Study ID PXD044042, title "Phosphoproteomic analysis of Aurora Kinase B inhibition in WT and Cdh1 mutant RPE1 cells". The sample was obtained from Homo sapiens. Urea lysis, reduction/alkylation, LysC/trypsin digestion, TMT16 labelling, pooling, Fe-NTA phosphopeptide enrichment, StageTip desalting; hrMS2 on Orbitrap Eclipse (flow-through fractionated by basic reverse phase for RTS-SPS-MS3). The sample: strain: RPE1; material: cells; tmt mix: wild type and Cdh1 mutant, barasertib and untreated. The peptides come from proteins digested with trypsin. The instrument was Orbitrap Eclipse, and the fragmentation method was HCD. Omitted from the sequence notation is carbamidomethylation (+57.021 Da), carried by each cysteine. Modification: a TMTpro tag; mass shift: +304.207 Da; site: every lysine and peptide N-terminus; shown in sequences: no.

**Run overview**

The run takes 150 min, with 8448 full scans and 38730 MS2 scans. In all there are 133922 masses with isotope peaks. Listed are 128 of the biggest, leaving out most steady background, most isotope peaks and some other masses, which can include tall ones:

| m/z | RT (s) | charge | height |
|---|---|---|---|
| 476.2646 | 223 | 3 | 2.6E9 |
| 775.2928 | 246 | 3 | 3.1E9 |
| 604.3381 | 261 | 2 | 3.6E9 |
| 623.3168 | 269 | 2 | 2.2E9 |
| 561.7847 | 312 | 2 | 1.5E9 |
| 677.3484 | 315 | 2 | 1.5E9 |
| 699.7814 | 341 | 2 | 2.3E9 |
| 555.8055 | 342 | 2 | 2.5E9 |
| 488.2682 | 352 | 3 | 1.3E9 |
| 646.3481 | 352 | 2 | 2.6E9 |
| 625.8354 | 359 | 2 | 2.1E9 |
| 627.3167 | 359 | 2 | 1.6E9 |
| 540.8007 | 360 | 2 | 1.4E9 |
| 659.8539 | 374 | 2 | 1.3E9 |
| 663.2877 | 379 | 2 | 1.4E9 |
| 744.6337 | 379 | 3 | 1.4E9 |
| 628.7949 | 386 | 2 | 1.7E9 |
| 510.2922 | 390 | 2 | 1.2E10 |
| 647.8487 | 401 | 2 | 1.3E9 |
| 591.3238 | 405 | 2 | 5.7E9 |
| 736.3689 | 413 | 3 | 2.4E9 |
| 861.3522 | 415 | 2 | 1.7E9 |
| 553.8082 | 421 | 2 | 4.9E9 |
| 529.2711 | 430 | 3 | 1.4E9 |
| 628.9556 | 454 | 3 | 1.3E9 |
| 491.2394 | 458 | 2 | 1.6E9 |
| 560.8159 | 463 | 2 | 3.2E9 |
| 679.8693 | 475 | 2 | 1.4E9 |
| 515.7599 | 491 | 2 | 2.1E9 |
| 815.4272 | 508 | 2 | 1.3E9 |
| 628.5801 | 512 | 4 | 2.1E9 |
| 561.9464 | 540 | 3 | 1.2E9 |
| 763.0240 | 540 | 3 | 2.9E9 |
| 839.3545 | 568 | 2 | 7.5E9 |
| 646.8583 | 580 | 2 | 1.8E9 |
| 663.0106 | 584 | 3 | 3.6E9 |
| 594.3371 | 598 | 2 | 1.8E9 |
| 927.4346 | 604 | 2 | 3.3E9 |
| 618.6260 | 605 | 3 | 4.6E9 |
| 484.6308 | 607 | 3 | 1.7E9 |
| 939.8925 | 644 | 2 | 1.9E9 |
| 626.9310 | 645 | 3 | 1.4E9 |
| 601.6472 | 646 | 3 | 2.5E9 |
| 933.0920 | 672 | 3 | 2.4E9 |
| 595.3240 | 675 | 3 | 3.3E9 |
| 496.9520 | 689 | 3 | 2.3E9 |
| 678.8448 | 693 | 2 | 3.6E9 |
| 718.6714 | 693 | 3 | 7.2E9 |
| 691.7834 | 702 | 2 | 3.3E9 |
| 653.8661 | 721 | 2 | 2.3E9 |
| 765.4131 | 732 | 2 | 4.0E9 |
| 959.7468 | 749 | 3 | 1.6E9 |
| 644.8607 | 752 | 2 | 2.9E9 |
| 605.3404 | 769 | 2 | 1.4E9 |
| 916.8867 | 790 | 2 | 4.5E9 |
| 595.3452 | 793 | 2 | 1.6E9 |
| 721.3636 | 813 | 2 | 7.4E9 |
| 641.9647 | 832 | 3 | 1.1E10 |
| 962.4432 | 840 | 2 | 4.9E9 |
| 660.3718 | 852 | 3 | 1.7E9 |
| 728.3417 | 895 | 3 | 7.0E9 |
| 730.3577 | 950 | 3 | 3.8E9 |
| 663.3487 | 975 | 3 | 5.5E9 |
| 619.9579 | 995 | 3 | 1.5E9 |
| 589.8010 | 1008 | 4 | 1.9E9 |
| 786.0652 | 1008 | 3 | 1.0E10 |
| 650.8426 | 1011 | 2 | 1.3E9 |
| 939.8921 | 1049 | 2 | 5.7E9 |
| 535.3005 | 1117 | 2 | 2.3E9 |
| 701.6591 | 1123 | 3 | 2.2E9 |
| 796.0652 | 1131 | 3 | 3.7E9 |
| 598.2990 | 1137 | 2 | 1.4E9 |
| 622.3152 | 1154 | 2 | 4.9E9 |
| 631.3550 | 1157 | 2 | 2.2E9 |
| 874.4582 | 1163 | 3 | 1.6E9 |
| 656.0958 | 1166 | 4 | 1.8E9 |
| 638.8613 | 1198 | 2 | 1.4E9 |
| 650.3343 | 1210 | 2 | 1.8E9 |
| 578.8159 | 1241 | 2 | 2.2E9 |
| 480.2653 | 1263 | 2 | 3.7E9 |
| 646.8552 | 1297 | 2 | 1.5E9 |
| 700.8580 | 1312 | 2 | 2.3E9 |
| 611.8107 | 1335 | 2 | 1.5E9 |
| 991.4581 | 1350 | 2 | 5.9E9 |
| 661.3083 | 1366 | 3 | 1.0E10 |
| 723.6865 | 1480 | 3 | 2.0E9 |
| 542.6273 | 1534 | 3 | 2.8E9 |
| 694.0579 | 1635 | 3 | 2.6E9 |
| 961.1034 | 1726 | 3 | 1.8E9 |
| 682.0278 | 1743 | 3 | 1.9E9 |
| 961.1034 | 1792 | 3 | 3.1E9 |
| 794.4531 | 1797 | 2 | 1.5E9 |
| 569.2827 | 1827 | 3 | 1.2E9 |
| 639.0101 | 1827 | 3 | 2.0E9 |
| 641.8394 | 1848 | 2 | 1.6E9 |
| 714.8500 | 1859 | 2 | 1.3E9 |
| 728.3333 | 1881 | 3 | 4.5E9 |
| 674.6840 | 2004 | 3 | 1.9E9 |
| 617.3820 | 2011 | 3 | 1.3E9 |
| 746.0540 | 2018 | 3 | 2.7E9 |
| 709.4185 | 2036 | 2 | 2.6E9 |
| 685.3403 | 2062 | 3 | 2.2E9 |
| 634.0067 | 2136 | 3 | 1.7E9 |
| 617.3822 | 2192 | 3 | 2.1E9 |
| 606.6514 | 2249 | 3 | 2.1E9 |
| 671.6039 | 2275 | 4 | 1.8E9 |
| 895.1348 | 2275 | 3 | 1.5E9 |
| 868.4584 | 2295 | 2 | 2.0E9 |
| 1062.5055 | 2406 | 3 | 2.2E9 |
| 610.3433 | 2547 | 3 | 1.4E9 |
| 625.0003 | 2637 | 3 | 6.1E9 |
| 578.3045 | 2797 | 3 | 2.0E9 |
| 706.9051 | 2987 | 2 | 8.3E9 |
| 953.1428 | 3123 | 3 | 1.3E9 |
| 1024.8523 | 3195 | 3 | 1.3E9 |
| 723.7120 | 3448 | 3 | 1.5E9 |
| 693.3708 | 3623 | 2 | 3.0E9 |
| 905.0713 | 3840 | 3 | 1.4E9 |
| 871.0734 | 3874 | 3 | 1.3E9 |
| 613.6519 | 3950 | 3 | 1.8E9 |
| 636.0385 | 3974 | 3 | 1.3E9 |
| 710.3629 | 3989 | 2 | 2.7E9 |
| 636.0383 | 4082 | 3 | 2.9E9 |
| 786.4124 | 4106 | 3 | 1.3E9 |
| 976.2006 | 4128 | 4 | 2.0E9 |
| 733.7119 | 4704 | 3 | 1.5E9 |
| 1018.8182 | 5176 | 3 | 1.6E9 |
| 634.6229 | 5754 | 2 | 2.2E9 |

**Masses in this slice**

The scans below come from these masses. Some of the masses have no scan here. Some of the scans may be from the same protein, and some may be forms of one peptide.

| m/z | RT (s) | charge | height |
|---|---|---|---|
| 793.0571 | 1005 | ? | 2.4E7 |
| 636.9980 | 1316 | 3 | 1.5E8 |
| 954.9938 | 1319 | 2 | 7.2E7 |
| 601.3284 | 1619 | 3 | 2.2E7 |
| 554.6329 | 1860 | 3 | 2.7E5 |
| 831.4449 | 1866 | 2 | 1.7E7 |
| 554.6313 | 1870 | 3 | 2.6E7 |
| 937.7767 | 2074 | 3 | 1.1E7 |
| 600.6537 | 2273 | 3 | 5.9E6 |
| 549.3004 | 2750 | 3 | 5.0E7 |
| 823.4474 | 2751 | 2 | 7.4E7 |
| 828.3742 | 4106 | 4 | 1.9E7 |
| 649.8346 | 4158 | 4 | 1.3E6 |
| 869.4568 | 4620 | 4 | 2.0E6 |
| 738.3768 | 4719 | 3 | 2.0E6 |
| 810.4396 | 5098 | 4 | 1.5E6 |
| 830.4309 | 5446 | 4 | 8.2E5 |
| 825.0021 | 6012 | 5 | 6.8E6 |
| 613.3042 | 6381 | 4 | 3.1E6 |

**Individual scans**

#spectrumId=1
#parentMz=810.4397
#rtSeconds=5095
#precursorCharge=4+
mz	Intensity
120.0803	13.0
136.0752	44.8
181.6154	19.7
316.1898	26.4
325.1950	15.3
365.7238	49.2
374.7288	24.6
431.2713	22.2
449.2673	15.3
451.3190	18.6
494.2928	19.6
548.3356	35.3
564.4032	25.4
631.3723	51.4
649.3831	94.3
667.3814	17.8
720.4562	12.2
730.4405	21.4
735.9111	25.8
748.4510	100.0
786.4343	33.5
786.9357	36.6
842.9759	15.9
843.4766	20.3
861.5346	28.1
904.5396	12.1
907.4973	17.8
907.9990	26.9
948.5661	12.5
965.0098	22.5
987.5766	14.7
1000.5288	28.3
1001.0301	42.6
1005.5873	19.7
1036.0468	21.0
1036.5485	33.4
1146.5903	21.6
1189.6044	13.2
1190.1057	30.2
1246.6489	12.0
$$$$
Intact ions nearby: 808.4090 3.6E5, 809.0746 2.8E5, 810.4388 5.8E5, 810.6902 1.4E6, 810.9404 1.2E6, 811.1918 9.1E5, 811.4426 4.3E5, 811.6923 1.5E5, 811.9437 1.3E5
Proposed peptide: GSVTVLSGYAADEITHCIRPQDIK
Match confidence: secure
Assignments: 748.4510 -> b_5, 649.3831 -> b_4, 631.3723 -> b_4-H2O, 136.0752 -> Y immonium, 1001.0301 -> y_14++ 13C, 786.9357 -> y_10++ 13C, 548.3356 -> b_3, 786.4343 -> y_10++, 1036.5485 -> y_15++ 13C, 1190.1057 -> y_18++ 13C, 1000.5288 -> y_14++, 861.5346 -> b_6, 907.9990 -> y_12++ 13C, 735.9111 -> y_9++, 564.4032 -> y_2, 965.0098 -> y_13++, 730.4405 -> b_5-H2O, 1036.0468 -> y_15++, 843.4766 -> y_11++ 13C, 1005.5873 -> b_8, 451.3190 -> y_1, 667.3814 -> y_8++, 907.4973 -> y_12++, 842.9759 -> y_11++, 449.2673 -> b_2, 987.5766 -> b_8-H2O, 1189.6044 -> y_18++, 948.5661 -> b_7, 720.4562 -> a_5, 904.5396 -> y_5

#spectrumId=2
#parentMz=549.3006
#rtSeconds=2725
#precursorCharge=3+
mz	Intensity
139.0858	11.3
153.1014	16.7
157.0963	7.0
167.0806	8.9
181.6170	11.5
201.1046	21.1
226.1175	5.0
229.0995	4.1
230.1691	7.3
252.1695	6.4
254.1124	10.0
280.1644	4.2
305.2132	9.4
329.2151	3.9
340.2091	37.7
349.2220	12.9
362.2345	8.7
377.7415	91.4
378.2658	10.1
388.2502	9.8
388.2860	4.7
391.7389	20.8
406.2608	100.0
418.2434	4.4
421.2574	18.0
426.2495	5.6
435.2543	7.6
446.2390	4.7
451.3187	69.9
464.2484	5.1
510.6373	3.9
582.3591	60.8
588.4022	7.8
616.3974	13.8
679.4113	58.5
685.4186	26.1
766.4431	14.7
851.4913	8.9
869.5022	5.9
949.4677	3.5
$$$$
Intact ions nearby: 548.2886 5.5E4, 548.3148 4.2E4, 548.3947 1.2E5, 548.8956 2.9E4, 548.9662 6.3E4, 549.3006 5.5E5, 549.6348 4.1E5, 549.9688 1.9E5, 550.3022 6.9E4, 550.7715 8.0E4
Proposed peptide: TPLS(+79.97)PSPMK
Match confidence: secure
Assignments: 406.2608 -> b_1, 451.3187 -> y_1, 582.3591 -> y_2, 679.4113 -> y_3, 340.2091 -> y_3++, 685.4186 -> b_4-H3PO4, 201.1046 -> internal PM-CO, 766.4431 -> y_4, 616.3974 -> b_3, 378.2658 -> a_1, 305.2132 -> intact tag, 588.4022 -> a_3, 869.5022 -> b_6-H3PO4, 229.0995 -> internal PM, 949.4677 -> b_6-H2O

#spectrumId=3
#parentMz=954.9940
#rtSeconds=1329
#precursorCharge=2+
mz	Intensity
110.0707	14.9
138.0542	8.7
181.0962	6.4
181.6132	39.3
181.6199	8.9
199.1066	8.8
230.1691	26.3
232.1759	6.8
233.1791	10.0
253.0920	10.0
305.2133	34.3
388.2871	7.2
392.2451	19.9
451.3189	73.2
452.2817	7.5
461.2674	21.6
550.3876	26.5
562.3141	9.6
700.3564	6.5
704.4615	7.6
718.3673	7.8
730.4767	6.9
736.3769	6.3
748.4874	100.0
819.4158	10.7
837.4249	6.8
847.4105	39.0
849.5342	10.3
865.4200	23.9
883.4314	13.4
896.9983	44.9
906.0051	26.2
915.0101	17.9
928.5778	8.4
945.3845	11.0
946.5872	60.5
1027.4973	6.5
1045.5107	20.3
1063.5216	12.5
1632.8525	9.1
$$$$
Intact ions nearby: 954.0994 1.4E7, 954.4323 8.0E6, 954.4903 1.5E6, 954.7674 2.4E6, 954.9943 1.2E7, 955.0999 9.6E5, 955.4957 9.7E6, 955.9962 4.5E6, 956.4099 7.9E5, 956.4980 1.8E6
Proposed peptide: SS(+79.97)TSSEPTPTVK
Match confidence: uncertain
Runners-up: SST(+79.97)SSEPTPTVK - outside chance; SSTS(+79.97)SEPTPTVK - outside chance; SSTSS(+79.97)EPTPTVK - outside chance
Localization is not certain.
Assignments under the best match: 748.4874 -> y_4, 451.3189 -> y_1, 946.5872 -> y_6, 305.2133 -> intact tag, 550.3876 -> y_2, 906.0051 -> p-H3PO4++, 865.4200 -> b_6-H3PO4, 461.2674 -> b_2-H3PO4, 392.2451 -> b_1, 1063.5216 -> b_8-H3PO4, 945.3845 -> b_6-H2O, 849.5342 -> y_5, 562.3141 -> b_3-H3PO4, 199.1066 -> internal PT, 928.5778 -> y_6-H2O, 730.4767 -> y_4-H2O, 181.0962 -> internal PT-H2O, 736.3769 -> b_5-H3PO4

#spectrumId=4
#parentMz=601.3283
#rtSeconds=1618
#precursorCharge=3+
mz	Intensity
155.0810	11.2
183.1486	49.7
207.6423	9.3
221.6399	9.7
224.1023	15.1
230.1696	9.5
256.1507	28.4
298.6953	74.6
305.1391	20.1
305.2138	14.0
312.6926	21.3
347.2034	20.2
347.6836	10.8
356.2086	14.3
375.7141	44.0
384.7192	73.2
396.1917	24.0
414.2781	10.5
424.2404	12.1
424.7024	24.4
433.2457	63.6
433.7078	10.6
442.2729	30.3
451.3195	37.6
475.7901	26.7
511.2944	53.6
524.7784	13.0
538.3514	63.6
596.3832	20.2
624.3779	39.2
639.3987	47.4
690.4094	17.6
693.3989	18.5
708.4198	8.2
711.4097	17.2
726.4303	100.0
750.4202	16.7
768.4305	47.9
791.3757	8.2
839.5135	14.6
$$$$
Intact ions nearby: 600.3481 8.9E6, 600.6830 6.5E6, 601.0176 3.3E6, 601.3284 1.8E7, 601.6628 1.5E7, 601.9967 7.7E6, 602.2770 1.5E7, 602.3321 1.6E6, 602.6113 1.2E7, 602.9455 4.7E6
Proposed peptide: HS(+79.97)ISGPISTSK
Match confidence: secure
Assignments: 726.4303 -> y_4, 384.7192 -> b_5-H3PO4++, 433.2457 -> b_6-H3PO4++, 538.3514 -> y_2, 511.2944 -> b_2-H3PO4, 768.4305 -> b_5-H3PO4, 639.3987 -> y_3, 624.3779 -> b_3-H3PO4, 451.3195 -> y_1, 442.2729 -> b_1, 256.1507 -> b_2-H3PO4++, 424.7024 -> b_5-H2O++, 396.1917 -> b_4-H2O++, 312.6926 -> b_3-H3PO4++, 305.1391 -> b_2++, 711.4097 -> b_4-H3PO4, 839.5135 -> y_5, 356.2086 -> b_4-H3PO4++, 305.2138 -> intact tag, 155.0810 -> internal GP, 433.7078 -> b_5++, 414.2781 -> a_1, 221.6399 -> b_1++, 708.4198 -> y_4-H2O, 791.3757 -> b_4-H2O

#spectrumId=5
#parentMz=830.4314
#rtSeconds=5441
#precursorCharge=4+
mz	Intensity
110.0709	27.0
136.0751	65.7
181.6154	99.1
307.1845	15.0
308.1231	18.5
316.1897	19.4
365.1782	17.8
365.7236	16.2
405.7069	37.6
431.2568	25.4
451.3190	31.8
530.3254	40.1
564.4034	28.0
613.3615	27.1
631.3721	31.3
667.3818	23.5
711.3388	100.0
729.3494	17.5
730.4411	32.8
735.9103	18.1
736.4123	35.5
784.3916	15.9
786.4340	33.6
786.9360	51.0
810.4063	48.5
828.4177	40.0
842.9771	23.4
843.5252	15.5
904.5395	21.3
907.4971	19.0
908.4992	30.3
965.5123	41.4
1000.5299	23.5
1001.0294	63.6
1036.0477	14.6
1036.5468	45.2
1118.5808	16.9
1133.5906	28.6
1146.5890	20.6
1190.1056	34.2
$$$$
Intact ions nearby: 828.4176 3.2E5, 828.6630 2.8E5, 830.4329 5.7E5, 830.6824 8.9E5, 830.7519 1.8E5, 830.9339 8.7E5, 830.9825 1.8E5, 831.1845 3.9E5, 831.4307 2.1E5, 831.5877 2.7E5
Relative to scan 1, this peptide measures about 79.97 Da heavier. The peaks in common include that scan's y_5, y_8++, y_9++, y_10++, y_11++, y_12++, y_14++ and y_15++. Shifted by that mass: that scan's b_4 to 729.3494, b_5 to 828.4177.
Proposed peptide: GS(+79.97)VTVLSGYAADEITHCIRPQDIK
Match confidence: secure
Assignments: 711.3388 -> b_4-H2O, 136.0751 -> Y immonium, 786.9360 -> y_10++ 13C, 810.4063 -> b_5-H2O, 530.3254 -> b_3-H3PO4, 828.4177 -> b_5, 786.4340 -> y_10++, 730.4411 -> b_5-H3PO4, 451.3190 -> y_1, 631.3721 -> b_4-H3PO4, 564.4034 -> y_2, 110.0709 -> H immonium, 431.2568 -> b_2-H3PO4, 1000.5299 -> y_14++, 667.3818 -> y_8++, 842.9771 -> y_11++, 904.5395 -> y_5, 907.4971 -> y_12++, 308.1231 -> internal SGY, 735.9103 -> y_9++, 729.3494 -> b_4, 843.5252 -> b_6-H3PO4, 1036.0477 -> y_15++

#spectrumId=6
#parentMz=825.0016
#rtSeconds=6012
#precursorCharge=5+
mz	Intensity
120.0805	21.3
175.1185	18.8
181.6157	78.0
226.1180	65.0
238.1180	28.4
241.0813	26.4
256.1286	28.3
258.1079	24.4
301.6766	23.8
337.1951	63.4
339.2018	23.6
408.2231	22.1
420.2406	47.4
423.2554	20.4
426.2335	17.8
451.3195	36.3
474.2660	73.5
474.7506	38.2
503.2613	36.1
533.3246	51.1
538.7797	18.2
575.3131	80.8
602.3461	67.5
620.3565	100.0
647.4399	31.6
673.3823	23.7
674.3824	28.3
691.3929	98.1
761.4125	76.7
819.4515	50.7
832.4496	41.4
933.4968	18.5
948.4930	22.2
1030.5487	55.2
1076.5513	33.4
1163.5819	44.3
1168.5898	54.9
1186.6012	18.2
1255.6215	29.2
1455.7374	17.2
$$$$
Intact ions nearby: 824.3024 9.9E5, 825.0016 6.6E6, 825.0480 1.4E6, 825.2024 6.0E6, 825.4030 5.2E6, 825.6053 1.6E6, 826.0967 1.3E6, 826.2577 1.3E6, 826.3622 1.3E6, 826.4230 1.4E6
Proposed peptide: DISAQEGASPASLMAMGTTSPQLSLSSS(+79.97)PTASVTPTTR picked at isotope +1
Match confidence: uncertain
Runners-up: DISAQEGASPASLMAMGTTSPQLSLSS(+79.97)SPTASVTPTTR picked at isotope +1 - outside chance; DISAQEGASPASLMAMGTTS(+79.97)PQLSLSSSPTASVTPTTR picked at isotope +1 - outside chance
Localization is not certain.
Assignments under the best match: 620.3565 -> b_3, 691.3929 -> b_4, 575.3131 -> y_5, 761.4125 -> y_7, 474.2660 -> y_4, 602.3461 -> b_3-H2O, 226.1180 -> internal PQ, 1030.5487 -> y_10, 533.3246 -> b_2, 819.4515 -> b_5, 420.2406 -> b_1, 1163.5819 -> b_9, 832.4496 -> y_8, 1076.5513 -> b_8, 238.1180 -> internal ASP-H2O, 674.3824 -> y_6, 256.1286 -> internal ASP, 258.1079 -> internal QE, 673.3823 -> b_4-H2O, 339.2018 -> internal PQL, 948.4930 -> b_6, 175.1185 -> y_1, 933.4968 -> y_9, 1186.6012 -> y_12-H3PO4, 426.2335 -> internal SPQL

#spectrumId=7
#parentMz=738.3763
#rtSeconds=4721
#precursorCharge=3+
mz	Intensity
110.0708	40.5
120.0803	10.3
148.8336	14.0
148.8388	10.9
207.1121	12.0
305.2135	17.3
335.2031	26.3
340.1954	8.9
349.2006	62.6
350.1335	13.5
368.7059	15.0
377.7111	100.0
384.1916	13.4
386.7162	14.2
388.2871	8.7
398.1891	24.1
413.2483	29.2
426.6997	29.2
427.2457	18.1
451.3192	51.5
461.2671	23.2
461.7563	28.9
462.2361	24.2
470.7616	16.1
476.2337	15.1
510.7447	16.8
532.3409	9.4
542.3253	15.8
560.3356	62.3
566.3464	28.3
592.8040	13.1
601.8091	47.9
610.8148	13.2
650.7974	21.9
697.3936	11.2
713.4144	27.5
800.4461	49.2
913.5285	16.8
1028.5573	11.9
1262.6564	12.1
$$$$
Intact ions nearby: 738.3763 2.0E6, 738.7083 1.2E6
Proposed peptide: S(+79.97)SVHGVSFDISFDK
Match confidence: favoured
Runners-up: SS(+79.97)VHGVSFDISFDK - outside chance
Localization is not certain.
Assignments under the best match: 377.7111 -> b_5-H3PO4++, 349.2006 -> b_4-H3PO4++, 560.3356 -> b_3-H3PO4, 451.3192 -> y_1, 800.4461 -> y_4, 601.8091 -> b_9-H3PO4++, 110.0708 -> H immonium, 426.6997 -> b_5++, 566.3464 -> y_2, 713.4144 -> y_3, 398.1891 -> b_4++, 461.2671 -> b_2-H3PO4, 650.7974 -> b_9++, 427.2457 -> b_6-H3PO4++, 305.2135 -> intact tag, 510.7447 -> b_7-H2O++, 913.5285 -> y_5, 470.7616 -> b_7-H3PO4++, 476.2337 -> b_6++, 350.1335 -> internal SFD, 1262.6564 -> y_8, 1028.5573 -> y_6, 697.3936 -> b_4-H3PO4, 120.0803 -> F immonium

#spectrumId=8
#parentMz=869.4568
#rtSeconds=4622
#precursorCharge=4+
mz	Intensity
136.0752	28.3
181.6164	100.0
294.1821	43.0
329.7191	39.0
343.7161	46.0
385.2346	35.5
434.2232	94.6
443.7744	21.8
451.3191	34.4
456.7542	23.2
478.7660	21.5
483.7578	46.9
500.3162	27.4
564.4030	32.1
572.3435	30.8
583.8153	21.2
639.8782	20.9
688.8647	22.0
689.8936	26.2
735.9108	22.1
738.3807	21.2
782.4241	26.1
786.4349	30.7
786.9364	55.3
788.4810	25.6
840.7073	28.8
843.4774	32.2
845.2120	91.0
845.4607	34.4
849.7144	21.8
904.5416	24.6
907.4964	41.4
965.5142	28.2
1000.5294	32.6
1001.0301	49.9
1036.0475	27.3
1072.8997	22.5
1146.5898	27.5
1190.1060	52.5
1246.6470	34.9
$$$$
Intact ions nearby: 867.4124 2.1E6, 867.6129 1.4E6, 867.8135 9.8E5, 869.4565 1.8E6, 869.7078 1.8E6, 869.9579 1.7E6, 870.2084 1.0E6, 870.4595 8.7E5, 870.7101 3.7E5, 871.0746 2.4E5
Against scan 5, the neutral mass is about 156.10 Da heavier. The peaks in common include scan 5's y_1, y_2, y_5, y_9++, y_10++, y_12++, y_14++ and y_15++.
Proposed peptide: RGS(+79.97)VTVLSGYAADEITHCIRPQDIK
Match confidence: secure
Assignments: 434.2232 -> b_5-H2O++, 786.9364 -> y_10++ 13C, 1001.0301 -> y_14++ 13C, 483.7578 -> b_6-H2O++, 343.7161 -> b_4-H3PO4++, 294.1821 -> b_3-H3PO4++, 907.4964 -> y_12++, 451.3191 -> y_1, 1000.5294 -> y_14++, 564.4030 -> y_2, 572.3435 -> b_9-H3PO4++, 786.4349 -> y_10++, 136.0752 -> Y immonium, 500.3162 -> b_7-H3PO4++, 1036.0475 -> y_15++, 782.4241 -> b_13-H3PO4++, 904.5416 -> y_5, 735.9108 -> y_9++, 443.7744 -> b_6-H3PO4++, 583.8153 -> b_8-H2O++, 738.3807 -> b_11++

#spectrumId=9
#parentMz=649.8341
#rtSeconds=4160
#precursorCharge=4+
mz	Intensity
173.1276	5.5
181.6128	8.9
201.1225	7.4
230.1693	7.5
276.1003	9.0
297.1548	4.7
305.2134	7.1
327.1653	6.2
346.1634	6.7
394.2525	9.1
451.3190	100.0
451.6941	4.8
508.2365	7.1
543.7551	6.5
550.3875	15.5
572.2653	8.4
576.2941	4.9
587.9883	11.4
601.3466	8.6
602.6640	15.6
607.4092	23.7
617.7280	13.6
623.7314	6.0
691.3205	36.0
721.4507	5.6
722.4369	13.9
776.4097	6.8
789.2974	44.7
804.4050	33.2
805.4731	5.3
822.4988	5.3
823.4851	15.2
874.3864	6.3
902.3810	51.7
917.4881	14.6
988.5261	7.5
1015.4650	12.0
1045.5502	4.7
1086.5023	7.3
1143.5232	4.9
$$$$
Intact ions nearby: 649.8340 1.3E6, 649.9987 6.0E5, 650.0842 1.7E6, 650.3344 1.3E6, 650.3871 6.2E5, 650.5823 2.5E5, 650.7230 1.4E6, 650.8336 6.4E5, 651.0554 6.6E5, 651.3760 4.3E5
Proposed peptide: SS(+79.97)DDLLAGM(+15.99)AGGVTVTNGVK
Match confidence: favoured
Runners-up: S(+79.97)SDDLLAGM(+15.99)AGGVTVTNGVK - outside chance
Localization is not certain.
Assignments under the best match: 451.3190 -> y_1, 902.3810 -> b_5, 789.2974 -> b_4, 691.3205 -> b_4-H3PO4, 804.4050 -> b_5-H3PO4, 607.4092 -> y_3, 550.3875 -> y_2, 917.4881 -> b_6-H3PO4, 1015.4650 -> b_6, 276.1003 -> internal AGM(+15.99), 988.5261 -> b_7-H3PO4, 201.1225 -> internal VT, 1086.5023 -> b_7, 305.2134 -> intact tag, 874.3864 -> a_5, 721.4507 -> y_4, 173.1276 -> internal VT-CO, 822.4988 -> y_5, 805.4731 -> y_5-NH3, 576.2941 -> b_3-H3PO4, 1143.5232 -> b_8, 1045.5502 -> b_8-H3PO4

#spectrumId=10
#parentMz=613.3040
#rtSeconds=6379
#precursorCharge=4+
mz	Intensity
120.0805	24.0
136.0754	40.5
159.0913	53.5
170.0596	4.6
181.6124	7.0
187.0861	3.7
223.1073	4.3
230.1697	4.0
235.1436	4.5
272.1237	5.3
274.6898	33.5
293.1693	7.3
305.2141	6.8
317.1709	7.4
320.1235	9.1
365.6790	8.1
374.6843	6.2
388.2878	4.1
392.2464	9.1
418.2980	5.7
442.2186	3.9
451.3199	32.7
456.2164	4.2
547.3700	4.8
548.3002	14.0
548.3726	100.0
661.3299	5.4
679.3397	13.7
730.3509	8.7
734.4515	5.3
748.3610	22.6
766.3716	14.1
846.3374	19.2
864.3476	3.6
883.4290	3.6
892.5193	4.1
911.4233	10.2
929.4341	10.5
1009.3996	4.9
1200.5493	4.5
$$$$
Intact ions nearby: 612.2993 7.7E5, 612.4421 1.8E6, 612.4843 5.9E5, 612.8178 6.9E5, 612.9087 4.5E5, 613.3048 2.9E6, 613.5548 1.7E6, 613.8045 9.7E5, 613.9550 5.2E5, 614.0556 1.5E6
Proposed peptide: SSS(+79.97)MSYVDGFIGTWPK
Match confidence: uncertain
Runners-up: SS(+79.97)SMSYVDGFIGTWPK - uncertain
Localization is not certain.
Assignments under the best match: 548.3726 -> y_2, 159.0913 -> W immonium, 136.0754 -> Y immonium, 274.6898 -> y_2++, 451.3199 -> y_1, 120.0805 -> F immonium, 846.3374 -> b_5-H2O, 766.3716 -> b_5-H3PO4, 548.3002 -> b_3-H3PO4, 679.3397 -> b_4-H3PO4, 929.4341 -> b_6-H3PO4, 320.1235 -> internal DGF, 392.2464 -> b_1, 305.2141 -> intact tag, 272.1237 -> internal VDG, 734.4515 -> y_3, 1009.3996 -> b_6-H2O, 1200.5493 -> b_9-H3PO4, 892.5193 -> y_5, 864.3476 -> b_5

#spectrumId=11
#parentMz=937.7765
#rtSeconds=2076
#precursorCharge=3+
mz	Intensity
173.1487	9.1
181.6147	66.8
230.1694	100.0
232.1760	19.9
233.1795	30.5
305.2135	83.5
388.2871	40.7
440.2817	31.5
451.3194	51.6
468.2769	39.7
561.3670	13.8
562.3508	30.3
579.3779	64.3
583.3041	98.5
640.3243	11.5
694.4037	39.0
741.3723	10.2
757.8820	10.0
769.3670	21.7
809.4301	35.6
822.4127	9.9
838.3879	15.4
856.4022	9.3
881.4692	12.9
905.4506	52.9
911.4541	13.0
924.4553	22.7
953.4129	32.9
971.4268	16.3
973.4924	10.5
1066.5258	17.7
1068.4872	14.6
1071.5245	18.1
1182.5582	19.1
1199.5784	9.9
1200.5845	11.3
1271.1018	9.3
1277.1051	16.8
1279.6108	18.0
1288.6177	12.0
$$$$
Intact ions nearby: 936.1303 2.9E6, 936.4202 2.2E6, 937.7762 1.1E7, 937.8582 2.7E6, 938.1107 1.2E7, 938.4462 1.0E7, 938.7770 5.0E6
Proposed peptide: YDGES(+79.97)DKEQFDDDQK
Match confidence: secure
Assignments: 583.3041 -> b_2, 305.2135 -> intact tag, 579.3779 -> y_2, 451.3194 -> y_1, 468.2769 -> b_1, 694.4037 -> y_3, 809.4301 -> y_4, 953.4129 -> b_6-H3PO4, 440.2817 -> a_1, 562.3508 -> y_2-NH3, 924.4553 -> y_5, 769.3670 -> b_4, 1182.5582 -> y_7-NH3, 1071.5245 -> y_6, 838.3879 -> b_5-H3PO4, 561.3670 -> y_2-H2O, 640.3243 -> b_3, 1200.5845 -> y_7 13C, 741.3723 -> a_4, 757.8820 -> b_8-H3PO4++, 1199.5784 -> y_7

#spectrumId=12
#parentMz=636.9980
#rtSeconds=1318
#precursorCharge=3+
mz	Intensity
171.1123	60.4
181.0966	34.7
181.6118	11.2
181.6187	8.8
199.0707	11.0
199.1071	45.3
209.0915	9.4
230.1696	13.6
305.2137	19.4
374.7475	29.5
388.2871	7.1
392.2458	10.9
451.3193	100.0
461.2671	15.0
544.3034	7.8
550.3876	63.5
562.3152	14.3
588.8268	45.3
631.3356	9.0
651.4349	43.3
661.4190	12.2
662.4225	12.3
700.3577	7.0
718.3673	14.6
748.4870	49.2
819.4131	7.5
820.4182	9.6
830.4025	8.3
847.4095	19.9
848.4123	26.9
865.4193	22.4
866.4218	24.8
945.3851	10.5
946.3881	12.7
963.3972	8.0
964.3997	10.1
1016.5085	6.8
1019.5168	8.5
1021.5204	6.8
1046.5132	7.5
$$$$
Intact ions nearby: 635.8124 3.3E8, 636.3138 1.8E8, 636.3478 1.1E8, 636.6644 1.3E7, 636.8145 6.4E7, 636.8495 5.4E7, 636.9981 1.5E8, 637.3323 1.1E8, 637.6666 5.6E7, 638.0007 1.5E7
Proposed peptide: SS(+79.97)TSSEPTPTVK
Match confidence: uncertain
Runners-up: SSTS(+79.97)SEPTPTVK - outside chance; SST(+79.97)SSEPTPTVK - outside chance; SSTSS(+79.97)EPTPTVK - outside chance
Localization is not certain.
Assignments under the best match: 451.3193 -> y_1, 550.3876 -> y_2, 171.1123 -> internal PT-CO, 748.4870 -> y_4, 199.1071 -> internal PT, 651.4349 -> y_3, 181.0966 -> internal PT-H2O, 374.7475 -> y_4++, 866.4218 -> b_6-H3PO4 13C, 865.4193 -> b_6-H3PO4, 305.2137 -> intact tag, 461.2671 -> b_2-H3PO4, 562.3152 -> b_3-H3PO4, 392.2458 -> b_1, 945.3851 -> b_6-H2O, 963.3972 -> b_6

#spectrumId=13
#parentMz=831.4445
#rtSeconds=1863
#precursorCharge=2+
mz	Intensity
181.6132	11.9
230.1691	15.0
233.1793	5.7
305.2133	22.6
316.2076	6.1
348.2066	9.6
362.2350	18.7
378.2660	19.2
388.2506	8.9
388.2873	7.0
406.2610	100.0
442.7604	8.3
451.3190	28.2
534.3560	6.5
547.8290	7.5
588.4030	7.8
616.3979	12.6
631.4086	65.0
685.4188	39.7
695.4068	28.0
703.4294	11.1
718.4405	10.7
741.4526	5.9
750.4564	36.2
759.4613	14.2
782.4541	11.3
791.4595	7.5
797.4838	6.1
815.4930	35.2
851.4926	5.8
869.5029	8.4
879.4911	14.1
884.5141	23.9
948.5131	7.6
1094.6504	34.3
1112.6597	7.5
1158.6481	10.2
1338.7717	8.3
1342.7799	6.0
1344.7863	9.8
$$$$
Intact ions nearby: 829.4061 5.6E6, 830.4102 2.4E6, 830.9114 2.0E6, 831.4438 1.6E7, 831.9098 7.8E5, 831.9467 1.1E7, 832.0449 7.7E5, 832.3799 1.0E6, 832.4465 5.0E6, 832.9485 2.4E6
Relative to scan 2, the neutral mass is about 15.99 Da heavier. Recurring here: scan 2's b_1, b_3 and y_1. Moved by the same mass: scan 2's y_3 to 695.4068.
Proposed peptide: TPLS(+79.97)PSPM(+15.99)K
Match confidence: probable
Runners-up: TPLSPS(+79.97)PM(+15.99)K - outside chance
Localization is not certain.
Assignments under the best match: 406.2610 -> b_1, 631.4086 -> y_3-CH4SO, 685.4188 -> b_4-H3PO4, 815.4930 -> y_5-CH4SO, 451.3190 -> y_1, 695.4068 -> y_3, 305.2133 -> intact tag, 378.2660 -> a_1, 879.4911 -> y_5, 616.3979 -> b_3, 718.4405 -> y_4-CH4SO, 1158.6481 -> y_8-H3PO4, 869.5029 -> b_6-H3PO4, 588.4030 -> a_3, 948.5131 -> y_6-H3PO4, 534.3560 -> y_2-CH4SO

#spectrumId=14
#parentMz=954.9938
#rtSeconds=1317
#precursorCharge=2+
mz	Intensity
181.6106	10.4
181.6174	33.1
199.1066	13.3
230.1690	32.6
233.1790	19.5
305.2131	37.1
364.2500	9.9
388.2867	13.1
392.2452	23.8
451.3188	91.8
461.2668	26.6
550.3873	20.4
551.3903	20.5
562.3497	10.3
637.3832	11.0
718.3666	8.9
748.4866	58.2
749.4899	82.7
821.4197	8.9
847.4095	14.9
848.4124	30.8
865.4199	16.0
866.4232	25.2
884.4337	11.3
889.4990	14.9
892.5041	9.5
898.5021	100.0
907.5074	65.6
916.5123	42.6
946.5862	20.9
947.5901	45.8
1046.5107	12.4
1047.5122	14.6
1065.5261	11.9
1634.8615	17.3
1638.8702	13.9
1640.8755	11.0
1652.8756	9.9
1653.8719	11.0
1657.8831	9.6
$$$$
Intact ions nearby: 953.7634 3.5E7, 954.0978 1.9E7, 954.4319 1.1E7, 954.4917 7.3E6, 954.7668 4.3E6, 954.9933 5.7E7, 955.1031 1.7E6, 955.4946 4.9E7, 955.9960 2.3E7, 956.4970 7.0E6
Proposed peptide: SS(+79.97)TSSEPTPTVK
Match confidence: uncertain
Runners-up: SSTS(+79.97)SEPTPTVK - outside chance; SST(+79.97)SSEPTPTVK - outside chance; SSTSS(+79.97)EPTPTVK - outside chance
Localization is not certain.
Assignments under the best match: 451.3188 -> y_1, 748.4866 -> y_4, 305.2131 -> intact tag, 461.2668 -> b_2-H3PO4, 392.2452 -> b_1, 946.5862 -> y_6, 550.3873 -> y_2, 865.4199 -> b_6-H3PO4, 364.2500 -> a_1

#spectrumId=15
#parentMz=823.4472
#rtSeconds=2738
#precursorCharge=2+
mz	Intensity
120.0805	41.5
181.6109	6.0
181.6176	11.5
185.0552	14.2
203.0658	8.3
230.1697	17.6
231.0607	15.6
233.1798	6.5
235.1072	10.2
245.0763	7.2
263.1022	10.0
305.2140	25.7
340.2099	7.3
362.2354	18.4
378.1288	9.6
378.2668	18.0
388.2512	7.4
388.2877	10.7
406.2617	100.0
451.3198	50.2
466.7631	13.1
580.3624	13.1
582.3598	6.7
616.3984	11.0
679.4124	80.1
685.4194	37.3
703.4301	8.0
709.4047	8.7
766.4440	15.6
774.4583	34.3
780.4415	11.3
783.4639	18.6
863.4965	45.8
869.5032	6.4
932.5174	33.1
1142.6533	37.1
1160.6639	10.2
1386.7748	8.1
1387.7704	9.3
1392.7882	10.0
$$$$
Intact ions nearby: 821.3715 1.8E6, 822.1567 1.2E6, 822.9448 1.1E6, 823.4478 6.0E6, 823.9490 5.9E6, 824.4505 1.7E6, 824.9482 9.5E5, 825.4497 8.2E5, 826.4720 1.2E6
The same neutral mass as scan 2, in a different charge state and at about the same time. The peaks in common include scan 2's b_1, b_3, y_1, y_2, y_3 and y_4.
Proposed peptide: TPLS(+79.97)PSPMK
Match confidence: secure
Assignments: 406.2617 -> b_1, 679.4124 -> y_3, 451.3198 -> y_1, 863.4965 -> y_5, 685.4194 -> b_4-H3PO4, 1142.6533 -> y_8-H3PO4, 774.4583 -> p-H3PO4++, 932.5174 -> y_6-H3PO4, 305.2140 -> intact tag, 378.2668 -> a_1, 766.4440 -> y_4, 466.7631 -> y_6-H3PO4++, 616.3984 -> b_3, 582.3598 -> y_2, 869.5032 -> b_6-H3PO4

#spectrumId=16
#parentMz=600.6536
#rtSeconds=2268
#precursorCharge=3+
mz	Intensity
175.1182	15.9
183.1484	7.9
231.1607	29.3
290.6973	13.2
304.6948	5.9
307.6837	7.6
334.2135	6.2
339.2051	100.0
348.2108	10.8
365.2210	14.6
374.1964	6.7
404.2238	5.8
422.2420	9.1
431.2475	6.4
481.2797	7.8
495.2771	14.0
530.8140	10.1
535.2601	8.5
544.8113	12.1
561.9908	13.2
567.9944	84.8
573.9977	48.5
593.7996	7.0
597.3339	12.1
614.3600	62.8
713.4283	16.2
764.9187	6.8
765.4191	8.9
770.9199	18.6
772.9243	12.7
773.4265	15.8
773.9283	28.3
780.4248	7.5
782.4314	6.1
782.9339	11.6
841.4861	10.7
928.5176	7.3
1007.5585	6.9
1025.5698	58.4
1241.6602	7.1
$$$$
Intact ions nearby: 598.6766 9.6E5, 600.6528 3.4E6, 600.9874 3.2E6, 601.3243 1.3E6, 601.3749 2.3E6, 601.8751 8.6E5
Proposed peptide: RFS(+79.97)PSQVPIQTR
Match confidence: secure
Assignments: 339.2051 -> b_3-H3PO4++, 567.9944 -> p-H3PO4+++, 614.3600 -> y_5, 1025.5698 -> y_9, 231.1607 -> b_1++, 713.4283 -> y_6, 175.1182 -> y_1, 495.2771 -> b_6-H3PO4++, 544.8113 -> b_7-H3PO4++, 597.3339 -> y_5-NH3, 348.2108 -> y_6-H2O++, 841.4861 -> y_7, 535.2601 -> b_6-H2O++, 307.6837 -> y_5++, 928.5176 -> y_8, 1241.6602 -> y_11-H3PO4, 593.7996 -> b_7++, 1007.5585 -> y_9-H2O, 431.2475 -> b_5-H3PO4++, 304.6948 -> b_2++, 404.2238 -> y_3

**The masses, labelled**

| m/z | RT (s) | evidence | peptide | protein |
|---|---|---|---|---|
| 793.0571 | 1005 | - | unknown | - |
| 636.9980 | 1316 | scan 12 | SS(+79.97)TSSEPTPTVK (site uncertain) | SPECC1L |
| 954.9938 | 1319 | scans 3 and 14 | SS(+79.97)TSSEPTPTVK (site uncertain) | SPECC1L |
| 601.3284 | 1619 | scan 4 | HS(+79.97)ISGPISTSK | SPECC1L |
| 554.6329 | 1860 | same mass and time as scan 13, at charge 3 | TPLS(+79.97)PSPM(+15.99)K (site uncertain) | SPECC1L |
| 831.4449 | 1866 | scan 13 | TPLS(+79.97)PSPM(+15.99)K (site uncertain) | SPECC1L |
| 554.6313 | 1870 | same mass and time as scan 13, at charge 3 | TPLS(+79.97)PSPM(+15.99)K (site uncertain) | SPECC1L |
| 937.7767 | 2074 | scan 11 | YDGES(+79.97)DKEQFDDDQK | CAMSAP2 |
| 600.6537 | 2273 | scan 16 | RFS(+79.97)PSQVPIQTR | CAMSAP2 |
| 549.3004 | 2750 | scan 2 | TPLS(+79.97)PSPMK | SPECC1L |
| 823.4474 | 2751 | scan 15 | TPLS(+79.97)PSPMK | SPECC1L |
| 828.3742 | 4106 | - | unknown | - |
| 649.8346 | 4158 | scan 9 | SS(+79.97)DDLLAGM(+15.99)AGGVTVTNGVK (site uncertain) | SPECC1L |
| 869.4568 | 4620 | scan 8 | RGS(+79.97)VTVLSGYAADEITHCIRPQDIK | ALKBH5 |
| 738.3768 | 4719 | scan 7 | S(+79.97)SVHGVSFDISFDK (site uncertain) | CAMSAP2 |
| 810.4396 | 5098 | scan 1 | GSVTVLSGYAADEITHCIRPQDIK | ALKBH5 |
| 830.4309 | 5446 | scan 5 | GS(+79.97)VTVLSGYAADEITHCIRPQDIK | ALKBH5 |
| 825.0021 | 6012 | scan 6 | DISAQEGASPASLMAMGTTSPQLSLSSS(+79.97)PTASVTPTTR picked at isotope +1 (uncertain) | SPECC1L, if the peptide is right |
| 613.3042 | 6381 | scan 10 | SSS(+79.97)MSYVDGFIGTWPK (site uncertain) | CAMSAP2 |

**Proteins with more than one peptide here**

- Scans 1, 5 and 8: 2 peptides of RNA demethylase ALKBH5 (ALKBH5, Q6P6C2). These scans cover residues 250-274 of its 394 residues.
- Scans 2, 3, 4, 9, 12, 13, 14 and 15: 4 peptides of Cytospin-A (SPECC1L, Q69YQ0). These scans cover residues 54-73, 831-842, 865-873 and 886-896 of its 1117 residues. Scan 6 may belong here too.
- Scans 7, 10, 11 and 16: 4 peptides of Calmodulin-regulated spectrin-associated protein 2 (CAMSAP2, Q08AD1). These scans cover residues 414-429, 433-446, 1017-1028 and 1144-1158 of its 1489 residues.